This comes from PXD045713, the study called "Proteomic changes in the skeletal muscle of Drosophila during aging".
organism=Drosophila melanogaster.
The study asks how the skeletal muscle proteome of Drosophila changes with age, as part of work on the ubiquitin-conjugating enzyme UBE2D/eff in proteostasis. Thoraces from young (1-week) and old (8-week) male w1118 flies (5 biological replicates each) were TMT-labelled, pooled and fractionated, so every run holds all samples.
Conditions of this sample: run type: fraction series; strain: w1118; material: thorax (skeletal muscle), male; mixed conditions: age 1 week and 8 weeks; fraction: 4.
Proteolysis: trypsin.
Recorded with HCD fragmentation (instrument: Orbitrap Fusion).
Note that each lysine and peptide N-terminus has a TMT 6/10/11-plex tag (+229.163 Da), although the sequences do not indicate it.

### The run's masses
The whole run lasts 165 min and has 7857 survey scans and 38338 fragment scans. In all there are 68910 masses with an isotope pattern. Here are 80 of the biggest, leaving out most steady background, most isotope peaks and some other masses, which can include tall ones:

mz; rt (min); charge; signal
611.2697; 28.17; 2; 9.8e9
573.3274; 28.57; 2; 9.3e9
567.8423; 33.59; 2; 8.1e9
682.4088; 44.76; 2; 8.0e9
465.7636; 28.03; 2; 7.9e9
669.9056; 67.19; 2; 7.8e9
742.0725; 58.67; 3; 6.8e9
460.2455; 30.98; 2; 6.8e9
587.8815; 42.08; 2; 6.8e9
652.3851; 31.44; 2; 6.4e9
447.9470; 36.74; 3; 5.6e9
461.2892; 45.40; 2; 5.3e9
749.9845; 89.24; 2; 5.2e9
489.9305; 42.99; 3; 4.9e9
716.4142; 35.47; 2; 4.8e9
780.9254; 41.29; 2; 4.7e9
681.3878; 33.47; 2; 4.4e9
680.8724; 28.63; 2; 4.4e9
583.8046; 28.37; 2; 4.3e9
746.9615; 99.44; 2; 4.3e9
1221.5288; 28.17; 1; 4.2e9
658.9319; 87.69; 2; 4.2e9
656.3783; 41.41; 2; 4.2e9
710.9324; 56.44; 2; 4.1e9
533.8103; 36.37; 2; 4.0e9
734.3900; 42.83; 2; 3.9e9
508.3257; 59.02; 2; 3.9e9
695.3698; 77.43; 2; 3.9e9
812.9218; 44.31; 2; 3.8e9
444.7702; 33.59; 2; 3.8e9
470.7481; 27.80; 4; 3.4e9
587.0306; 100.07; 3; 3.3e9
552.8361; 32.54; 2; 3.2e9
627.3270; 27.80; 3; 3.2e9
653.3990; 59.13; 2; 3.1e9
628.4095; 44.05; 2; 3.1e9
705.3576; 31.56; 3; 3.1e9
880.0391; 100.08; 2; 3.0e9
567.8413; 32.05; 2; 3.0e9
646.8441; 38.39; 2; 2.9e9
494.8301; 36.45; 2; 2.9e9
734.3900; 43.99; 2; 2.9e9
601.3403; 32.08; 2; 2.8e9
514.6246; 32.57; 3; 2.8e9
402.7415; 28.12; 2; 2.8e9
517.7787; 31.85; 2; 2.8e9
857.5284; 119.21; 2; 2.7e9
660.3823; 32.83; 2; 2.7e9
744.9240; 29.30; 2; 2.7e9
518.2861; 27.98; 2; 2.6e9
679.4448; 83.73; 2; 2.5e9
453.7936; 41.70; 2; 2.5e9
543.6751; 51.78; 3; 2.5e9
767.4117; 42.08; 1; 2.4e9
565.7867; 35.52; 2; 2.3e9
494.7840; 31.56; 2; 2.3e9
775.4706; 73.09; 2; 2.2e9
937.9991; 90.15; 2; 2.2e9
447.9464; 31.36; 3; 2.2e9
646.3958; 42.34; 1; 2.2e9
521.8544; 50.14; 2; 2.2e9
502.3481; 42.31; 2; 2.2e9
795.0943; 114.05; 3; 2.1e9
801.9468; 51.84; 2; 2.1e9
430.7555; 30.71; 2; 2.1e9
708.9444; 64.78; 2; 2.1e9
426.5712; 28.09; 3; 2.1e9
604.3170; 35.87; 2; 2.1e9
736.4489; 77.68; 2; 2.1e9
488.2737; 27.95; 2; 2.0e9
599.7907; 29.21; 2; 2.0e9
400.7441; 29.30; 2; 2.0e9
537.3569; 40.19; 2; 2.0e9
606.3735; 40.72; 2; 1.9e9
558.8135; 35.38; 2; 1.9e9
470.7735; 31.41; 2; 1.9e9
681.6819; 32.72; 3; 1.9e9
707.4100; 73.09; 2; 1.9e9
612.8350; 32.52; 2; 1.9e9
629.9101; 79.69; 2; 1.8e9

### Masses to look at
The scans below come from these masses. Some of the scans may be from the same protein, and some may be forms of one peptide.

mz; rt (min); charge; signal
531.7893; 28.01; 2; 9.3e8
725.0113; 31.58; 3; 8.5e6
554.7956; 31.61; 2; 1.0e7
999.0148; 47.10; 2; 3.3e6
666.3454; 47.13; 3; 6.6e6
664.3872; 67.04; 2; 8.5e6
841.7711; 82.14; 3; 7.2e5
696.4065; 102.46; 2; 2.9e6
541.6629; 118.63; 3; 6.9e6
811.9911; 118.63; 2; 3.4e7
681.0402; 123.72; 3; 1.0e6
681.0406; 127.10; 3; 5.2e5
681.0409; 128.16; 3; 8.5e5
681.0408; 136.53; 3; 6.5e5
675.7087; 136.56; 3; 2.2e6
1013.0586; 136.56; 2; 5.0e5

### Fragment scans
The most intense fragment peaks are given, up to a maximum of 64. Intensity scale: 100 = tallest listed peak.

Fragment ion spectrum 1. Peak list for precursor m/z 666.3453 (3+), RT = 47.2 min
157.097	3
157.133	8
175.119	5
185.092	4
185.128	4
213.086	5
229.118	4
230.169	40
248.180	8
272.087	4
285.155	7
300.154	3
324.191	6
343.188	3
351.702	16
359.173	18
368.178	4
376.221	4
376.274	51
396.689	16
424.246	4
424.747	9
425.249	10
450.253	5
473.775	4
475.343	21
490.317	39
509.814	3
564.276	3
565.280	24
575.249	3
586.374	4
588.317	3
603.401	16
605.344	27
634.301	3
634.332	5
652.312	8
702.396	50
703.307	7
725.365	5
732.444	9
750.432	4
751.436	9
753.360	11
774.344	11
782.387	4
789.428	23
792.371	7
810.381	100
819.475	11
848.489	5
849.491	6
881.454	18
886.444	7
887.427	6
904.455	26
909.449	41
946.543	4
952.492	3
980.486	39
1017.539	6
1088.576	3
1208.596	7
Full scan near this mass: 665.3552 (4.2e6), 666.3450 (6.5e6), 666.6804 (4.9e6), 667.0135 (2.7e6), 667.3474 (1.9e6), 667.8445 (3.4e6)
Fragment matches: [(376.274, "y1+ +K"), (490.317, "y2+ +N"), (605.344, "y3+ +D"), (702.396, "y4+ +P"), (351.702, "y4++"), (789.428, "y5+ +S"), (904.455, "y6+ +D"), (1017.539, "y7+ +I"), (1088.576, "y8+ +A"), (450.253, "b2+ +GY"), (565.280, "b3+ +D"), (652.312, "b4+ +S"), (753.360, "b5+ +T"), (810.381, "b6+ +G"), (909.449, "b7+ +V"), (980.486, "b8+ +A"), (1208.596, "b10+ +ID"), (588.317, "y3-NH3+"), (343.188, "y4-NH3++"), (886.444, "y6-H2O+"), (887.427, "y6-NH3+"), (634.301, "b4-H2O+"), (792.371, "b6-H2O+"), (725.365, "a5+"), (782.387, "a6+"), (881.454, "a7+"), (952.492, "a8+"), (157.097, "int(GV)"), (157.133, "int(AI-CO)"), (185.092, "int(SP)"), (185.128, "int(AI)"), (213.086, "int(PD)"), (229.118, "int(ID)"), (300.154, "int(AID)"), (230.169, "tag ion")]
Peptide matches:
1. GYDSTGVAIDSPDNK: secure, 99%
From: glutamine--fructose-6-phosphate transaminase (isomerizing) (Gfat1, Q9Y093)

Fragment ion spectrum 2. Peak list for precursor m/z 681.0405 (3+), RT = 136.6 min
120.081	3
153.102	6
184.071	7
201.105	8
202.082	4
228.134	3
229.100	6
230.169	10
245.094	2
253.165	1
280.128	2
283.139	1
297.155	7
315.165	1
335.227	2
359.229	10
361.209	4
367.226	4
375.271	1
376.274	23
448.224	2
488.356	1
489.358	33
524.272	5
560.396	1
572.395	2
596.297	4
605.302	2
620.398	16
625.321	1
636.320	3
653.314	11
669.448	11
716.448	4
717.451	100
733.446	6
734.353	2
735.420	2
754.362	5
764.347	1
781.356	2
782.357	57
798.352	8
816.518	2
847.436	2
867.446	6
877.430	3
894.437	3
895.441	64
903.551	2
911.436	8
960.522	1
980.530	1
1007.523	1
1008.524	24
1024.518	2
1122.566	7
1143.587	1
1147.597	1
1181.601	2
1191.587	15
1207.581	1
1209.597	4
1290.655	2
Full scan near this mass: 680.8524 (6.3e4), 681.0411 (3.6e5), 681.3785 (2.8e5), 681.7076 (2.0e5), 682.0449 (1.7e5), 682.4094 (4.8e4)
Fragment matches: [(376.274, "y1+ +K"), (489.358, "y2+ +L"), (733.446, "y4+ +PM[Oxidation]"), (367.226, "y4++"), (361.209, "b1+ +M"), (524.272, "b2+ +Y"), (653.314, "b3+ +E"), (782.357, "b4+ +E"), (895.441, "b5+ +L"), (1008.524, "b6+ +L"), (1122.566, "b7+ +N"), (1209.597, "b8+ +S"), (572.395, "y3-CH4SO+"), (669.448, "y4-CH4SO+"), (335.227, "y4-CH4SO++"), (764.347, "b4-H2O+"), (877.430, "b5-H2O+"), (1191.587, "b8-H2O+"), (1290.655, "b9-H2O+"), (625.321, "a3+"), (754.362, "a4+"), (867.446, "a5+"), (980.530, "a6+"), (1181.601, "a8+"), (184.071, "int(NS-H2O)"), (202.082, "int(NS)"), (228.134, "int(LN)"), (245.094, "int(PM[Oxidation])"), (297.155, "int(LNS-H2O)"), (315.165, "int(LNS)"), (230.169, "tag ion")]
Peptide matches:
1. MYEELLNSVPM[Oxidation]LK: probable, 95%
From: cAMP-dependent protein kinase type II regulatory subunit (Pka-R2, P81900)

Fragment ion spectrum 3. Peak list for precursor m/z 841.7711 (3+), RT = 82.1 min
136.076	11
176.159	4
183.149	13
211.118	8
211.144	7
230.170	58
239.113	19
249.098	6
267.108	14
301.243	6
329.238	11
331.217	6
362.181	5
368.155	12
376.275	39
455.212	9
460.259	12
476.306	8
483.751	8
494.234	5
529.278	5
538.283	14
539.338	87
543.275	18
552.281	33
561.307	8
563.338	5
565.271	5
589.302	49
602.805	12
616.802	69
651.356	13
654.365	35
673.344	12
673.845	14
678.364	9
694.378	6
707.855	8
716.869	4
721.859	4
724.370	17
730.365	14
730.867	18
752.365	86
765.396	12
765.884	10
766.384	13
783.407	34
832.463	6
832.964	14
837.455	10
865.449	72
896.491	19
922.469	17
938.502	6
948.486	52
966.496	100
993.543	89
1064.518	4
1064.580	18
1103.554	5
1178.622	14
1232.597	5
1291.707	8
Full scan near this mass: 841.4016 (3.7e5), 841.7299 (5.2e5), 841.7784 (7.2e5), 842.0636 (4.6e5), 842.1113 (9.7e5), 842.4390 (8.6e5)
Fragment matches: [(376.275, "y1+ +K"), (539.338, "y2+ +Y"), (654.365, "y3+ +D"), (783.407, "y4+ +E"), (896.491, "y5+ +L"), (993.543, "y6+ +P"), (1064.580, "y7+ +A"), (1178.622, "y8+ +N"), (1291.707, "y9+ +L"), (331.217, "b1+ +T"), (460.259, "b2+ +E"), (589.302, "b3+ +E"), (752.365, "b4+ +Y"), (865.449, "b5+ +I"), (966.496, "b6+ +T"), (1103.554, "b7+ +H"), (552.281, "b7++"), (1232.597, "b8+ +E"), (616.802, "b8++"), (673.344, "b9++ +L"), (730.365, "b10++ +N"), (765.884, "b11++ +A"), (765.396, "y4-H2O+"), (766.384, "y4-NH3+"), (948.486, "b6-H2O+"), (543.275, "b7-H2O++"), (721.859, "b10-NH3++"), (561.307, "a3+"), (724.370, "a4+"), (837.455, "a5+"), (938.502, "a6+"), (183.149, "int(PL-CO)"), (211.118, "int(TH-CO)"), (211.144, "int(PL)"), (239.113, "int(TH)"), (249.098, "int(HE-H2O)"), (267.108, "int(HE)"), (368.155, "int(THE)"), (455.212, "int(PLED)"), (494.234, "int(HELN)"), (136.076, "Imm-Y"), (230.170, "tag ion"), (673.845, "b9++ iso1"), (730.867, "b10++ iso1")]
Peptide matches:
1. TEEYITHELNAPLEDYK: secure, 99%
From: Biogenesis of lysosome-related organelles complex 1 subunit 2 (Blos2, Q9VTE0)

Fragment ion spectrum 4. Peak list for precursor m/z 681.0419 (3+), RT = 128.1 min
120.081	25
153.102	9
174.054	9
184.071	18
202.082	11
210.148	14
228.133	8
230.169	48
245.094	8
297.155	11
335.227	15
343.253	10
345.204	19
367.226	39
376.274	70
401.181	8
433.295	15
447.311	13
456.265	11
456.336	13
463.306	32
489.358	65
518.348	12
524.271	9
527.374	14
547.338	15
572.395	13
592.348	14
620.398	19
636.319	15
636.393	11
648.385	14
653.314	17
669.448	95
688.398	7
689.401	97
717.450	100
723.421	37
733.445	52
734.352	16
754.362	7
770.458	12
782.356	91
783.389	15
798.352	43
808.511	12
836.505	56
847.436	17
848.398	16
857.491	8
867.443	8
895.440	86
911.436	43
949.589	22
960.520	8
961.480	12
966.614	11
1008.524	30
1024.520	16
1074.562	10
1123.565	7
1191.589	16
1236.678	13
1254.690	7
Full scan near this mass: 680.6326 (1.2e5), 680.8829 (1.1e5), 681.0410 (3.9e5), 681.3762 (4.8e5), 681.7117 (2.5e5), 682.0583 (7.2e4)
The same precursor as scan 2, but 8 min earlier. Shared peaks include that scan's b3+, b4+, b5+, b6+, y1+, y2+, y4+ and y4++.
Fragment matches: [(376.274, "y1+ +K"), (489.358, "y2+ +L"), (636.393, "y3+ +M[Oxidation]"), (733.445, "y4+ +P"), (367.226, "y4++"), (524.271, "b2+ +MY"), (653.314, "b3+ +E"), (782.356, "b4+ +E"), (895.440, "b5+ +L"), (1008.524, "b6+ +L"), (572.395, "y3-CH4SO+"), (669.448, "y4-CH4SO+"), (335.227, "y4-CH4SO++"), (1191.589, "b8-H2O+"), (754.362, "a4+"), (867.443, "a5+"), (230.169, "tag ion")]
Peptide matches:
1. MYEELLNSVPM[Oxidation]LK: secure, 99%
From: cAMP-dependent protein kinase type II regulatory subunit (Pka-R2, P81900)

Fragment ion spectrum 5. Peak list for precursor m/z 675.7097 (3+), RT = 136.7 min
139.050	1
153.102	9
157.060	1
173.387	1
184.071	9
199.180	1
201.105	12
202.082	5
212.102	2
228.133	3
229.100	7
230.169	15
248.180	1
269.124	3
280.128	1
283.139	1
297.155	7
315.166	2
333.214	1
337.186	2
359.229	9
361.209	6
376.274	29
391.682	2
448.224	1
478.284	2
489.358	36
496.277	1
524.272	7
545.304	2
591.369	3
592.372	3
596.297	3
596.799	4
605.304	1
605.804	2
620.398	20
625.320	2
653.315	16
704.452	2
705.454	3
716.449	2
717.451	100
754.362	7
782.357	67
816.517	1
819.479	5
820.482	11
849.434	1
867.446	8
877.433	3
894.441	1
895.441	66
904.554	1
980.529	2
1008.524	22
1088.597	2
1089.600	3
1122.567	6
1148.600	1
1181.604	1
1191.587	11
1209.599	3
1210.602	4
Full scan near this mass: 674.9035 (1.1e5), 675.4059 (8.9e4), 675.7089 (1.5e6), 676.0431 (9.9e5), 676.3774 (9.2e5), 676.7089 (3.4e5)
Compared with scan 2, this peptide measures about 15.99 Da lighter. Recurring here: that scan's b3+, b4+, b5+, b6+, b7+, b8+, y1+ and y2+. Shifted by that mass, divided by the ion's charge: that scan's y4+ to 717.451, y4++ to 359.229.
Fragment matches: [(376.274, "y1+ +K"), (489.358, "y2+ +L"), (620.398, "y3+ +M"), (717.451, "y4+ +P"), (359.229, "y4++"), (816.517, "y5+ +V"), (361.209, "b1+ +M"), (524.272, "b2+ +Y"), (653.315, "b3+ +E"), (782.357, "b4+ +E"), (895.441, "b5+ +L"), (1008.524, "b6+ +L"), (1122.567, "b7+ +N"), (1209.599, "b8+ +S"), (877.433, "b5-H2O+"), (1191.587, "b8-H2O+"), (333.214, "a1+"), (496.277, "a2+"), (625.320, "a3+"), (754.362, "a4+"), (867.446, "a5+"), (980.529, "a6+"), (1181.604, "a8+"), (184.071, "int(NS-H2O)"), (201.105, "int(PM-CO)"), (202.082, "int(NS)"), (228.133, "int(LN)"), (229.100, "int(PM)"), (297.155, "int(LNS-H2O)"), (315.166, "int(LNS)"), (230.169, "tag ion"), (1210.602, "b8+ iso1")]
Peptide matches:
1. MYEELLNSVPMLK: secure, 99%
From: cAMP-dependent protein kinase type II regulatory subunit (Pka-R2, P81900)

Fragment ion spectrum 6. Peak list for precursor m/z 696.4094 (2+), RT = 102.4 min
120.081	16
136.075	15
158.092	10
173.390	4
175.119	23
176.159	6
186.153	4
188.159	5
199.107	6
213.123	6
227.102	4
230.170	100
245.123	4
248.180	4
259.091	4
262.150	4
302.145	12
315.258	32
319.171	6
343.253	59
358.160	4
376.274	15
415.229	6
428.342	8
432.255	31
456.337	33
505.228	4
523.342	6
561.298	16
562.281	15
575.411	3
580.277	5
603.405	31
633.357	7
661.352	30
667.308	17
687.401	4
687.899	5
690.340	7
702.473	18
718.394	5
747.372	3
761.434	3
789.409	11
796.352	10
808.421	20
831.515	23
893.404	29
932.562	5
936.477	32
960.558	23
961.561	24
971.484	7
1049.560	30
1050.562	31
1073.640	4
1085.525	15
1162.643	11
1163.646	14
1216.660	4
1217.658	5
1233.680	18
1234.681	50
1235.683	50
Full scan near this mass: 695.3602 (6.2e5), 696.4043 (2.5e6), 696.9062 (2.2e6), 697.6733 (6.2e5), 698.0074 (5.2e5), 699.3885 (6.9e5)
Fragment matches: [(175.119, "y1+ +R"), (262.150, "y2+ +S"), (319.171, "y3+ +G"), (432.255, "y4+ +I"), (561.298, "y5+ +E"), (690.340, "y6+ +E"), (789.409, "y7+ +V"), (936.477, "y8+ +F"), (1049.560, "y9+ +I"), (343.253, "b1+ +L"), (456.337, "b2+ +I"), (603.405, "b3+ +F"), (702.473, "b4+ +V"), (831.515, "b5+ +E"), (960.558, "b6+ +E"), (1073.640, "b7+ +I"), (158.092, "y1-NH3+"), (245.123, "y2-NH3+"), (302.145, "y3-NH3+"), (415.229, "y4-NH3+"), (315.258, "a1+"), (428.342, "a2+"), (575.411, "a3+"), (932.562, "a6+"), (687.401, "p-H2O++"), (687.899, "p-NH3++"), (259.091, "int(EE)"), (358.160, "int(VEE)"), (505.228, "int(FVEE)"), (120.081, "Imm-F"), (230.170, "tag ion"), (961.561, "b6+ iso1"), (1050.562, "y9+ iso1")]
Peptide matches:
1. LIFVEEIGSR: secure, 99%
From: Fas-associated death domain protein (Fadd, Q9V3B4)

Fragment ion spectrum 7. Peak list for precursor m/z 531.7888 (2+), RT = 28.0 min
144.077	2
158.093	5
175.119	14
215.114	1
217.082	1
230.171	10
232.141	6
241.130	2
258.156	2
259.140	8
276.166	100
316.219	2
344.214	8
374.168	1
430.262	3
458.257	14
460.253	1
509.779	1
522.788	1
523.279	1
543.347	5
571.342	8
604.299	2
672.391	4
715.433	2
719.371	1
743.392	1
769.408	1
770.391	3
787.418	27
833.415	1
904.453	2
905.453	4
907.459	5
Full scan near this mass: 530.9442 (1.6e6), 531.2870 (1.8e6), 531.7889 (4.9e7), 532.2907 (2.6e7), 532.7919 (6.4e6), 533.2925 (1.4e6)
Fragment matches: [(175.119, "y1+ +R"), (276.166, "y2+ +T"), (719.371, "y6+"), (344.214, "b1+ +N"), (458.257, "b2+ +N"), (571.342, "b3+ +I"), (672.391, "b4+ +T"), (787.418, "b5+ +D"), (158.093, "y1-NH3+"), (258.156, "y2-H2O+"), (259.140, "y2-NH3+"), (374.168, "y3-NH3+"), (769.408, "b5-H2O+"), (770.391, "b5-NH3+"), (316.219, "a1+"), (430.262, "a2+"), (543.347, "a3+"), (522.788, "p-H2O++"), (523.279, "p-NH3++"), (217.082, "int(TD)"), (230.171, "tag ion")]
Peptide matches:
1. NNITDTR: secure, 99%
From: cAMP-dependent protein kinase type II regulatory subunit (Pka-R2, P81900)

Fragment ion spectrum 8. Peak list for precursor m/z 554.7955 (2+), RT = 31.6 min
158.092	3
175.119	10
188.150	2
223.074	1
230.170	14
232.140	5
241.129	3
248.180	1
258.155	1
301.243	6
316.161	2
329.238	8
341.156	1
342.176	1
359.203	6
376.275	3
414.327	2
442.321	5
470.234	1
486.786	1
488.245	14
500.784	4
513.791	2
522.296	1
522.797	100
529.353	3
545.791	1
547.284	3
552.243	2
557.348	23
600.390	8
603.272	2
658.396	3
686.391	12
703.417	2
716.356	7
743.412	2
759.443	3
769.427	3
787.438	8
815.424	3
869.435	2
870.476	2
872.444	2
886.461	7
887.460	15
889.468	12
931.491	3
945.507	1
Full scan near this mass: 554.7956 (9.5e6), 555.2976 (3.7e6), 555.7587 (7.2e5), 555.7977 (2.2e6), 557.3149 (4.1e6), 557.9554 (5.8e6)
Fragment matches: [(175.119, "y1+ +R"), (552.243, "y4+ +ETM[Oxidation]"), (329.238, "b1+ +V"), (442.321, "b2+ +I"), (557.348, "b3+ +D"), (686.391, "b4+ +E"), (787.438, "b5+ +T"), (158.092, "y1-NH3+"), (258.155, "y2-CH4SO+"), (359.203, "y3-CH4SO+"), (488.245, "y4-CH4SO+"), (603.272, "y5-CH4SO+"), (716.356, "y6-CH4SO+"), (769.427, "b5-H2O+"), (870.476, "b6-CH4SO+"), (301.243, "a1+"), (414.327, "a2+"), (529.353, "a3+"), (658.396, "a4+"), (759.443, "a5+"), (522.797, "p-CH4SO++"), (545.791, "p-H2O++"), (230.170, "tag ion")]
Peptide matches:
1. VIDETM[Oxidation]R: secure, 99%
From: Probable cytochrome P450 6a20 (Cyp6a20, Q9V773)

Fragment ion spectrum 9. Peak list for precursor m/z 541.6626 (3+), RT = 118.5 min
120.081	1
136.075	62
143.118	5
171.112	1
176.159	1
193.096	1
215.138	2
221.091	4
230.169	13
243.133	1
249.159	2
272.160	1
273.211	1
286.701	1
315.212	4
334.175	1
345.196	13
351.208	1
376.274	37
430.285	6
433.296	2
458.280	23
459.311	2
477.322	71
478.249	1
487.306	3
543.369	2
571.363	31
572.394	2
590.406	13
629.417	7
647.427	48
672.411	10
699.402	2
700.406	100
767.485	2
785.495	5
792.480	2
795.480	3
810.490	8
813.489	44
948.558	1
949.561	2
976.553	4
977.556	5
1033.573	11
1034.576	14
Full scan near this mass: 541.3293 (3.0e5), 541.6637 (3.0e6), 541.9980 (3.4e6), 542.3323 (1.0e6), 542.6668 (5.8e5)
Fragment matches: [(376.274, "y1+ +K"), (477.322, "y2+ +T"), (590.406, "y3+ +L"), (647.427, "y4+ +G"), (810.490, "y5+ +Y"), (345.196, "b1+ +D"), (458.280, "b2+ +I"), (571.363, "b3+ +L"), (700.406, "b4+ +E"), (813.489, "b5+ +L"), (976.553, "b6+ +Y"), (1033.573, "b7+ +G"), (459.311, "y2-H2O+"), (572.394, "y3-H2O+"), (286.701, "y3-H2O++"), (629.417, "y4-H2O+"), (315.212, "y4-H2O++"), (792.480, "y5-H2O+"), (795.480, "b5-H2O+"), (430.285, "a2+"), (543.369, "a3+"), (672.411, "a4+"), (785.495, "a5+"), (948.558, "a6+"), (143.118, "int(GL-CO)"), (171.112, "int(GL)"), (193.096, "int(YG-CO)"), (215.138, "int(LT)"), (221.091, "int(YG)"), (243.133, "int(LE)"), (272.160, "int(GLT)"), (334.175, "int(LYG)"), (136.075, "Imm-Y"), (230.169, "tag ion"), (1034.576, "b7+ iso1")]
Peptide matches:
1. DILELYGLTK: secure, 99%
From: Tetratricopeptide repeat protein 19 homolog, mitochondrial (Ttc19, Q8SYD0)

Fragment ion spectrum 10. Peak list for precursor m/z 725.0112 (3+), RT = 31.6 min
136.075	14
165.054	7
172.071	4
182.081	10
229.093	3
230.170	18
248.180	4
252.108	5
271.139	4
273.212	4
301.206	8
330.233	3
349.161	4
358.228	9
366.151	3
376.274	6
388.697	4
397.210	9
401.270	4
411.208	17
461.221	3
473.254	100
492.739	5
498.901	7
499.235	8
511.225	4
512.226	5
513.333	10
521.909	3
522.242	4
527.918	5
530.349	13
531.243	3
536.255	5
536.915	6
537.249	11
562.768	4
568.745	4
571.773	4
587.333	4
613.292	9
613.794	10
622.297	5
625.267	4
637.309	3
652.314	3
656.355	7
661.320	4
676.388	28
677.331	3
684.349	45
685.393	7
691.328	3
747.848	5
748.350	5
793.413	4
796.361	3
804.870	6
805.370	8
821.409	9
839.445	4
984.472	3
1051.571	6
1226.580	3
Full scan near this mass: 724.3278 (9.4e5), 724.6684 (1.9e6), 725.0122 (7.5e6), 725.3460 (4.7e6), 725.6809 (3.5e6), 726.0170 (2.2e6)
Fragment matches: [(182.081, "y1+ +Y"), (358.228, "b1+ +Q"), (473.254, "b2+ +D"), (684.349, "b4+ +PN"), (821.409, "b5+ +H"), (411.208, "b5++"), (984.472, "b6+ +Y"), (492.739, "b6++"), (536.255, "b7++ +S"), (571.773, "b8++ +A"), (622.297, "b9++ +T"), (747.848, "b11++ +HN"), (804.870, "b12++ +N"), (562.768, "b8-H2O++"), (613.292, "b9-H2O++"), (796.361, "b12-NH3++"), (330.233, "a1+"), (656.355, "a4+"), (793.413, "a5+"), (172.071, "int(NG)"), (229.093, "int(NN)"), (252.108, "int(NH)"), (271.139, "int(NGV)"), (349.161, "int(PNH)"), (366.151, "int(HNN)"), (512.226, "int(PNHY)"), (136.075, "Imm-Y"), (230.170, "tag ion"), (613.794, "b9-H2O++ iso1"), (748.350, "b11++ iso1"), (805.370, "b12++ iso1")]
Peptide matches:
1. QDPNHYSATHNNINGVY: secure, 99%
From: Lipid storage droplets surface-binding protein 1 (Lsd-1, Q9VCI3)

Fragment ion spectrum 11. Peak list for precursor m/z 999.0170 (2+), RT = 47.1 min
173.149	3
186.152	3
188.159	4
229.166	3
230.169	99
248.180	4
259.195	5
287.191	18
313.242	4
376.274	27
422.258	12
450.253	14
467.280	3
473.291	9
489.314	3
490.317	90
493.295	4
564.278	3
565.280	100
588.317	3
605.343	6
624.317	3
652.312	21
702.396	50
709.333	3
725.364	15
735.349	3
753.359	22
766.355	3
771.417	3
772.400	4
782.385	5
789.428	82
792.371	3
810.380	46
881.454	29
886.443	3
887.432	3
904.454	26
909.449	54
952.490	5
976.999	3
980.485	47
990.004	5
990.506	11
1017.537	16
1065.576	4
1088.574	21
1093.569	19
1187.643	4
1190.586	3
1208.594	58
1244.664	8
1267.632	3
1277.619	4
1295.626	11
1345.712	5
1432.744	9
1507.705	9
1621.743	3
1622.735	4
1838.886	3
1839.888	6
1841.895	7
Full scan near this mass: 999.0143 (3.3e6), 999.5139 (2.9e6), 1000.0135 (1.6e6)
Same neutral mass as scan 1, in a different charge state and at about the same time. Shared peaks include that scan's y1+, y2+, y3+, y4+, y5+, y6+, y7+ and y8+.
Fragment matches: [(376.274, "y1+ +K"), (490.317, "y2+ +N"), (605.343, "y3+ +D"), (702.396, "y4+ +P"), (789.428, "y5+ +S"), (904.454, "y6+ +D"), (1017.537, "y7+ +I"), (1088.574, "y8+ +A"), (1187.643, "y9+ +V"), (1244.664, "y10+ +G"), (1345.712, "y11+ +T"), (1432.744, "y12+ +S"), (287.191, "b1+ +G"), (450.253, "b2+ +Y"), (565.280, "b3+ +D"), (652.312, "b4+ +S"), (753.359, "b5+ +T"), (810.380, "b6+ +G"), (909.449, "b7+ +V"), (980.485, "b8+ +A"), (1093.569, "b9+ +I"), (1208.594, "b10+ +D"), (1295.626, "b11+ +S"), (1507.705, "b13+ +PD"), (1621.743, "b14+ +N"), (473.291, "y2-NH3+"), (588.317, "y3-NH3+"), (771.417, "y5-H2O+"), (772.400, "y5-NH3+"), (886.443, "y6-H2O+"), (887.432, "y6-NH3+"), (735.349, "b5-H2O+"), (792.371, "b6-H2O+"), (1190.586, "b10-H2O+"), (1277.619, "b11-H2O+"), (259.195, "a1+"), (422.258, "a2+"), (624.317, "a4+"), (725.364, "a5+"), (782.385, "a6+"), (881.454, "a7+"), (952.490, "a8+"), (1065.576, "a9+"), (1267.632, "a11+"), (990.004, "p-H2O++"), (990.506, "p-NH3++"), (230.169, "tag ion"), (1622.735, "b14+ iso1")]
Peptide matches:
1. GYDSTGVAIDSPDNK: secure, 99%
From: glutamine--fructose-6-phosphate transaminase (isomerizing) (Gfat1, Q9Y093)

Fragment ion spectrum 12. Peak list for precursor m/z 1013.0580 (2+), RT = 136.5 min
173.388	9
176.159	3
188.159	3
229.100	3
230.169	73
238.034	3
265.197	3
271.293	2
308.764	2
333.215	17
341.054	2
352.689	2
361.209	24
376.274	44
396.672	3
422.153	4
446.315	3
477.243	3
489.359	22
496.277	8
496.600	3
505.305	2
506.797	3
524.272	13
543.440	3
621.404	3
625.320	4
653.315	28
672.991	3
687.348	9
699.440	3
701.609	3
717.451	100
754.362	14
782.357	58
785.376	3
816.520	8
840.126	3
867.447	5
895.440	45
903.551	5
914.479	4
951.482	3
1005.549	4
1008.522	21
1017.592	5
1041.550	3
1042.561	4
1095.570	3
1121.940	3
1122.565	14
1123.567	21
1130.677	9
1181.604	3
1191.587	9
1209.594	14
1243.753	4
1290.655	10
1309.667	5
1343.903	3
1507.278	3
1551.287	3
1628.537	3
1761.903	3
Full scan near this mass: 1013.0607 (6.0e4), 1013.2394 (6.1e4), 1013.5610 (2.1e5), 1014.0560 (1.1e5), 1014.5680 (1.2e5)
The same neutral mass as scan 5, in a different charge state and at about the same time. Recurring here: that scan's b5+, b6+, b7+, b8+, y1+, y2+, y4+ and y5+.
Fragment matches: [(376.274, "y1+ +K"), (489.359, "y2+ +L"), (717.451, "y4+ +PM"), (816.520, "y5+ +V"), (903.551, "y6+ +S"), (1017.592, "y7+ +N"), (1130.677, "y8+ +L"), (1243.753, "y9+ +L"), (361.209, "b1+ +M"), (524.272, "b2+ +Y"), (653.315, "b3+ +E"), (782.357, "b4+ +E"), (895.440, "b5+ +L"), (1008.522, "b6+ +L"), (1122.565, "b7+ +N"), (1209.594, "b8+ +S"), (699.440, "y4-H2O+"), (1191.587, "b8-H2O+"), (1290.655, "b9-H2O+"), (333.215, "a1+"), (496.277, "a2+"), (625.320, "a3+"), (754.362, "a4+"), (867.447, "a5+"), (1181.604, "a8+"), (229.100, "int(PM)"), (422.153, "int(YEE)"), (230.169, "tag ion")]
Peptide matches:
1. MYEELLNSVPMLK: secure, 99%
From: cAMP-dependent protein kinase type II regulatory subunit (Pka-R2, P81900)

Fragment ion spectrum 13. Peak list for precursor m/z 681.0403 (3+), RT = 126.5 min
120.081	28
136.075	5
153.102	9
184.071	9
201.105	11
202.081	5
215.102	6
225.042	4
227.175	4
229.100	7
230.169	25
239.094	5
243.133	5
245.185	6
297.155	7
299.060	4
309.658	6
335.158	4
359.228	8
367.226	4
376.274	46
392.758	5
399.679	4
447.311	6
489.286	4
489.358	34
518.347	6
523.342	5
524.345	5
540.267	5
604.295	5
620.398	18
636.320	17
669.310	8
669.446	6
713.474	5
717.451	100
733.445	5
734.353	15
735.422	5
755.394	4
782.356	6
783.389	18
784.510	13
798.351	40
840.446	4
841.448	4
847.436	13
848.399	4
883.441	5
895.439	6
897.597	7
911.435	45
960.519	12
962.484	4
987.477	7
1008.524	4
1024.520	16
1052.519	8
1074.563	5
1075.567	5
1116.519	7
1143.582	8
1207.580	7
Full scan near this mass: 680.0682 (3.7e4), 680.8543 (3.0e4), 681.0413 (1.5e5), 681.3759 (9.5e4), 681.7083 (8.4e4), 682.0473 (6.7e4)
Relative to scan 5, this peptide measures about 15.99 Da heavier. Shared peaks include scan 5's y1+, y2+, y3+, y4+ and y4++. Shifted by that mass: that scan's b2+ to 540.267, b3+ to 669.310, b4+ to 798.351, b5+ to 911.435, b6+ to 1024.520.
Fragment matches: [(376.274, "y1+ +K"), (489.358, "y2+ +L"), (245.185, "y2++"), (620.398, "y3+ +M"), (717.451, "y4+ +P"), (359.228, "y4++"), (540.267, "b2+ +M[Oxidation]Y"), (669.310, "b3+ +E"), (798.351, "b4+ +E"), (911.435, "b5+ +L"), (1024.520, "b6+ +L"), (734.353, "b4-CH4SO+"), (847.436, "b5-CH4SO+"), (960.519, "b6-CH4SO+"), (1074.563, "b7-CH4SO+"), (1207.580, "b8-H2O+"), (883.441, "a5+"), (184.071, "int(NS-H2O)"), (201.105, "int(PM-CO)"), (202.081, "int(NS)"), (227.175, "int(LL)"), (229.100, "int(PM)"), (243.133, "int(EL)"), (136.075, "Imm-Y"), (230.169, "tag ion"), (1075.567, "b7-CH4SO+ iso1")]
Peptide matches:
1. M[Oxidation]YEELLNSVPMLK: secure, 99%
From: cAMP-dependent protein kinase type II regulatory subunit (Pka-R2, P81900)

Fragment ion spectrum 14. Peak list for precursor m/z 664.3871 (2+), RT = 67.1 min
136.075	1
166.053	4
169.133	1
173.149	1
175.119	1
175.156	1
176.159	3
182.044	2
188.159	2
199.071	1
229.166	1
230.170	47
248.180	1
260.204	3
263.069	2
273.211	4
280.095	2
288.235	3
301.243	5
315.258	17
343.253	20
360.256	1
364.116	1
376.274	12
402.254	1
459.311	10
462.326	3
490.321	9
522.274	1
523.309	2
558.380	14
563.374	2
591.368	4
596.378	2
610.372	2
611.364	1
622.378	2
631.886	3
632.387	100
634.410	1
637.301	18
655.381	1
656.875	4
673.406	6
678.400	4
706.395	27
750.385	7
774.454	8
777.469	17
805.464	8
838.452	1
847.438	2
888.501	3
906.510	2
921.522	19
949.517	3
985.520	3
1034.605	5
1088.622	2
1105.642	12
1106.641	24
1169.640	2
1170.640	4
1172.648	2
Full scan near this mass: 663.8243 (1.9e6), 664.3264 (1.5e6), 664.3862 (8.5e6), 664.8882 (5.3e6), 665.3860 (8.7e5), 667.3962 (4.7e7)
Fragment matches: [(376.274, "y1+ +K"), (523.309, "y2+ +M[Oxidation]"), (622.378, "y3+ +V"), (838.452, "y5+ +TD"), (985.520, "y6+ +F"), (343.253, "b1+ +I"), (490.321, "b2+ +F"), (591.368, "b3+ +T"), (706.395, "b4+ +D"), (805.464, "b5+ +V"), (459.311, "y2-CH4SO+"), (558.380, "y3-CH4SO+"), (673.406, "y4-CH4SO+"), (774.454, "y5-CH4SO+"), (921.522, "y6-CH4SO+"), (888.501, "b6-CH4SO+"), (315.258, "a1+"), (462.326, "a2+"), (563.374, "a3+"), (678.400, "a4+"), (777.469, "a5+"), (632.387, "p-CH4SO++"), (655.381, "p-H2O++"), (230.170, "tag ion")]
Peptide matches:
1. IFTDVM[Oxidation]K: secure, 99%
From: Tetratricopeptide repeat protein 19 homolog, mitochondrial (Ttc19, Q8SYD0)

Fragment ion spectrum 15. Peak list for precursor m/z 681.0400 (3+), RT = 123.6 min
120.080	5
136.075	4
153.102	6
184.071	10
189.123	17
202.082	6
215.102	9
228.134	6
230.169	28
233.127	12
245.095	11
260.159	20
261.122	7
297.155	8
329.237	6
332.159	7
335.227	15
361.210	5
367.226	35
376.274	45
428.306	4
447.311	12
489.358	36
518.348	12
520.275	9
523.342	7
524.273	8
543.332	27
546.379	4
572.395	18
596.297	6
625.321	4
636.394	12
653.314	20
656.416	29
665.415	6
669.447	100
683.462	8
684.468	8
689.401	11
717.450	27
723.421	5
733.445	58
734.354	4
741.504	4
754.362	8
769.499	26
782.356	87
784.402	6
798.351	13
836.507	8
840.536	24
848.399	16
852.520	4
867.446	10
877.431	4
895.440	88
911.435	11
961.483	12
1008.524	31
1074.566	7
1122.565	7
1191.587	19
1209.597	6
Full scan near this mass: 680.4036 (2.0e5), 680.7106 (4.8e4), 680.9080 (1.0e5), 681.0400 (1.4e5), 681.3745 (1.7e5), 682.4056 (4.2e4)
The same precursor as scan 2, but 13 min earlier. The peaks in common include that scan's b5+, b6+, b7+, b8+, y1+, y2+, y4+ and y4++.
Fragment matches: [(376.274, "y1+ +K"), (489.358, "y2+ +L"), (636.394, "y3+ +M[Oxidation]"), (733.445, "y4+ +P"), (367.226, "y4++"), (361.210, "b1+ +M"), (524.273, "b2+ +Y"), (653.314, "b3+ +E"), (782.356, "b4+ +E"), (895.440, "b5+ +L"), (1008.524, "b6+ +L"), (1122.565, "b7+ +N"), (1209.597, "b8+ +S"), (572.395, "y3-CH4SO+"), (669.447, "y4-CH4SO+"), (335.227, "y4-CH4SO++"), (877.431, "b5-H2O+"), (1191.587, "b8-H2O+"), (625.321, "a3+"), (754.362, "a4+"), (867.446, "a5+"), (184.071, "int(NS-H2O)"), (202.082, "int(NS)"), (228.134, "int(LN)"), (245.095, "int(PM[Oxidation])"), (136.075, "Imm-Y"), (230.169, "tag ion")]
Peptide matches:
1. MYEELLNSVPM[Oxidation]LK: secure, 99%
From: cAMP-dependent protein kinase type II regulatory subunit (Pka-R2, P81900)

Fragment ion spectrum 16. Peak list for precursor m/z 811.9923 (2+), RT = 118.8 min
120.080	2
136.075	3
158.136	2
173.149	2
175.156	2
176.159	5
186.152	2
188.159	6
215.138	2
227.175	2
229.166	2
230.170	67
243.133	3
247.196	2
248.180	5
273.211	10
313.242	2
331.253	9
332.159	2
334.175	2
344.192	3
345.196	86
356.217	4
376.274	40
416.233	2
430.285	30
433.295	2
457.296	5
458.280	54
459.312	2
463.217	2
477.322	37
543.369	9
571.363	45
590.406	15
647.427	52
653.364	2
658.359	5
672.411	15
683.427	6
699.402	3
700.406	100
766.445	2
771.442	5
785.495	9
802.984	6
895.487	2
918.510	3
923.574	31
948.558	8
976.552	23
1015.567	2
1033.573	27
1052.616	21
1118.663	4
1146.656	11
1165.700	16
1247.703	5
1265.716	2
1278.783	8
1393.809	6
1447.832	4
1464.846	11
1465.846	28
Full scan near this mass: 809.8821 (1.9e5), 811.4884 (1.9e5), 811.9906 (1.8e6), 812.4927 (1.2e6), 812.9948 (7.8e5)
Same neutral mass as scan 9, in a different charge state and at about the same time. The peaks in common include scan 9's b3+, b4+, b6+, b7+, y1+, y2+, y3+ and y4+.
Fragment matches: [(376.274, "y1+ +K"), (477.322, "y2+ +T"), (590.406, "y3+ +L"), (647.427, "y4+ +G"), (923.574, "y6+ +LY"), (1052.616, "y7+ +E"), (1165.700, "y8+ +L"), (1278.783, "y9+ +I"), (345.196, "b1+ +D"), (458.280, "b2+ +I"), (571.363, "b3+ +L"), (700.406, "b4+ +E"), (976.552, "b6+ +LY"), (1033.573, "b7+ +G"), (1146.656, "b8+ +L"), (1247.703, "b9+ +T"), (459.312, "y2-H2O+"), (1015.567, "b7-H2O+"), (430.285, "a2+"), (543.369, "a3+"), (672.411, "a4+"), (948.558, "a6+"), (1118.663, "a8+"), (802.984, "p-H2O++"), (215.138, "int(LT)"), (227.175, "int(IL)"), (243.133, "int(LE)"), (334.175, "int(LYG)"), (356.217, "int(ILE)"), (463.217, "int(ELYG)"), (136.075, "Imm-Y"), (230.170, "tag ion")]
Peptide matches:
1. DILELYGLTK: secure, 99%
From: Tetratricopeptide repeat protein 19 homolog, mitochondrial (Ttc19, Q8SYD0)

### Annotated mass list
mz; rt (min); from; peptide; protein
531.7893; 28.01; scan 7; NNITDTR; Pka-R2
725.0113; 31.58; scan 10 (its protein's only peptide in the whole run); QDPNHYSATHNNINGVY; Lsd-1 (rests on one peptide)
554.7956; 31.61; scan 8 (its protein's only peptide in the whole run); VIDETM[Oxidation]R; Cyp6a20 (rests on one peptide)
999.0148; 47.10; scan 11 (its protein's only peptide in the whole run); GYDSTGVAIDSPDNK; Gfat1 (rests on one peptide)
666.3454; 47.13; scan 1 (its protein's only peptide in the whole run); GYDSTGVAIDSPDNK; Gfat1 (rests on one peptide)
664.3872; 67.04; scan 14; IFTDVM[Oxidation]K; Ttc19
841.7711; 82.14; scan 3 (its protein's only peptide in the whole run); TEEYITHELNAPLEDYK; Blos2 (rests on one peptide)
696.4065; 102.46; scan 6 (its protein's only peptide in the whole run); LIFVEEIGSR; Fadd (rests on one peptide)
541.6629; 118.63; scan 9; DILELYGLTK; Ttc19
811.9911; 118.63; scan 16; DILELYGLTK; Ttc19
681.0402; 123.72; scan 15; MYEELLNSVPM[Oxidation]LK; Pka-R2
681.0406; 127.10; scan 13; M[Oxidation]YEELLNSVPMLK; Pka-R2
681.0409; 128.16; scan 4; MYEELLNSVPM[Oxidation]LK; Pka-R2
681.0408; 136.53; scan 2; MYEELLNSVPM[Oxidation]LK; Pka-R2
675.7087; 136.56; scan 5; MYEELLNSVPMLK; Pka-R2
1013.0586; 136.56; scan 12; MYEELLNSVPMLK; Pka-R2

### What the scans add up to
- Scans 2, 4, 5, 7, 12, 13 and 15: 2 peptides of cAMP-dependent protein kinase type II regulatory subunit (Pka-R2, P81900). These scans cover residues 232-244 and 371-377 of its 377 residues.
- Scans 9, 14 and 16: 2 peptides of Tetratricopeptide repeat protein 19 homolog, mitochondrial (Ttc19, Q8SYD0). These scans cover residues 159-165 and 222-231 of its 369 residues.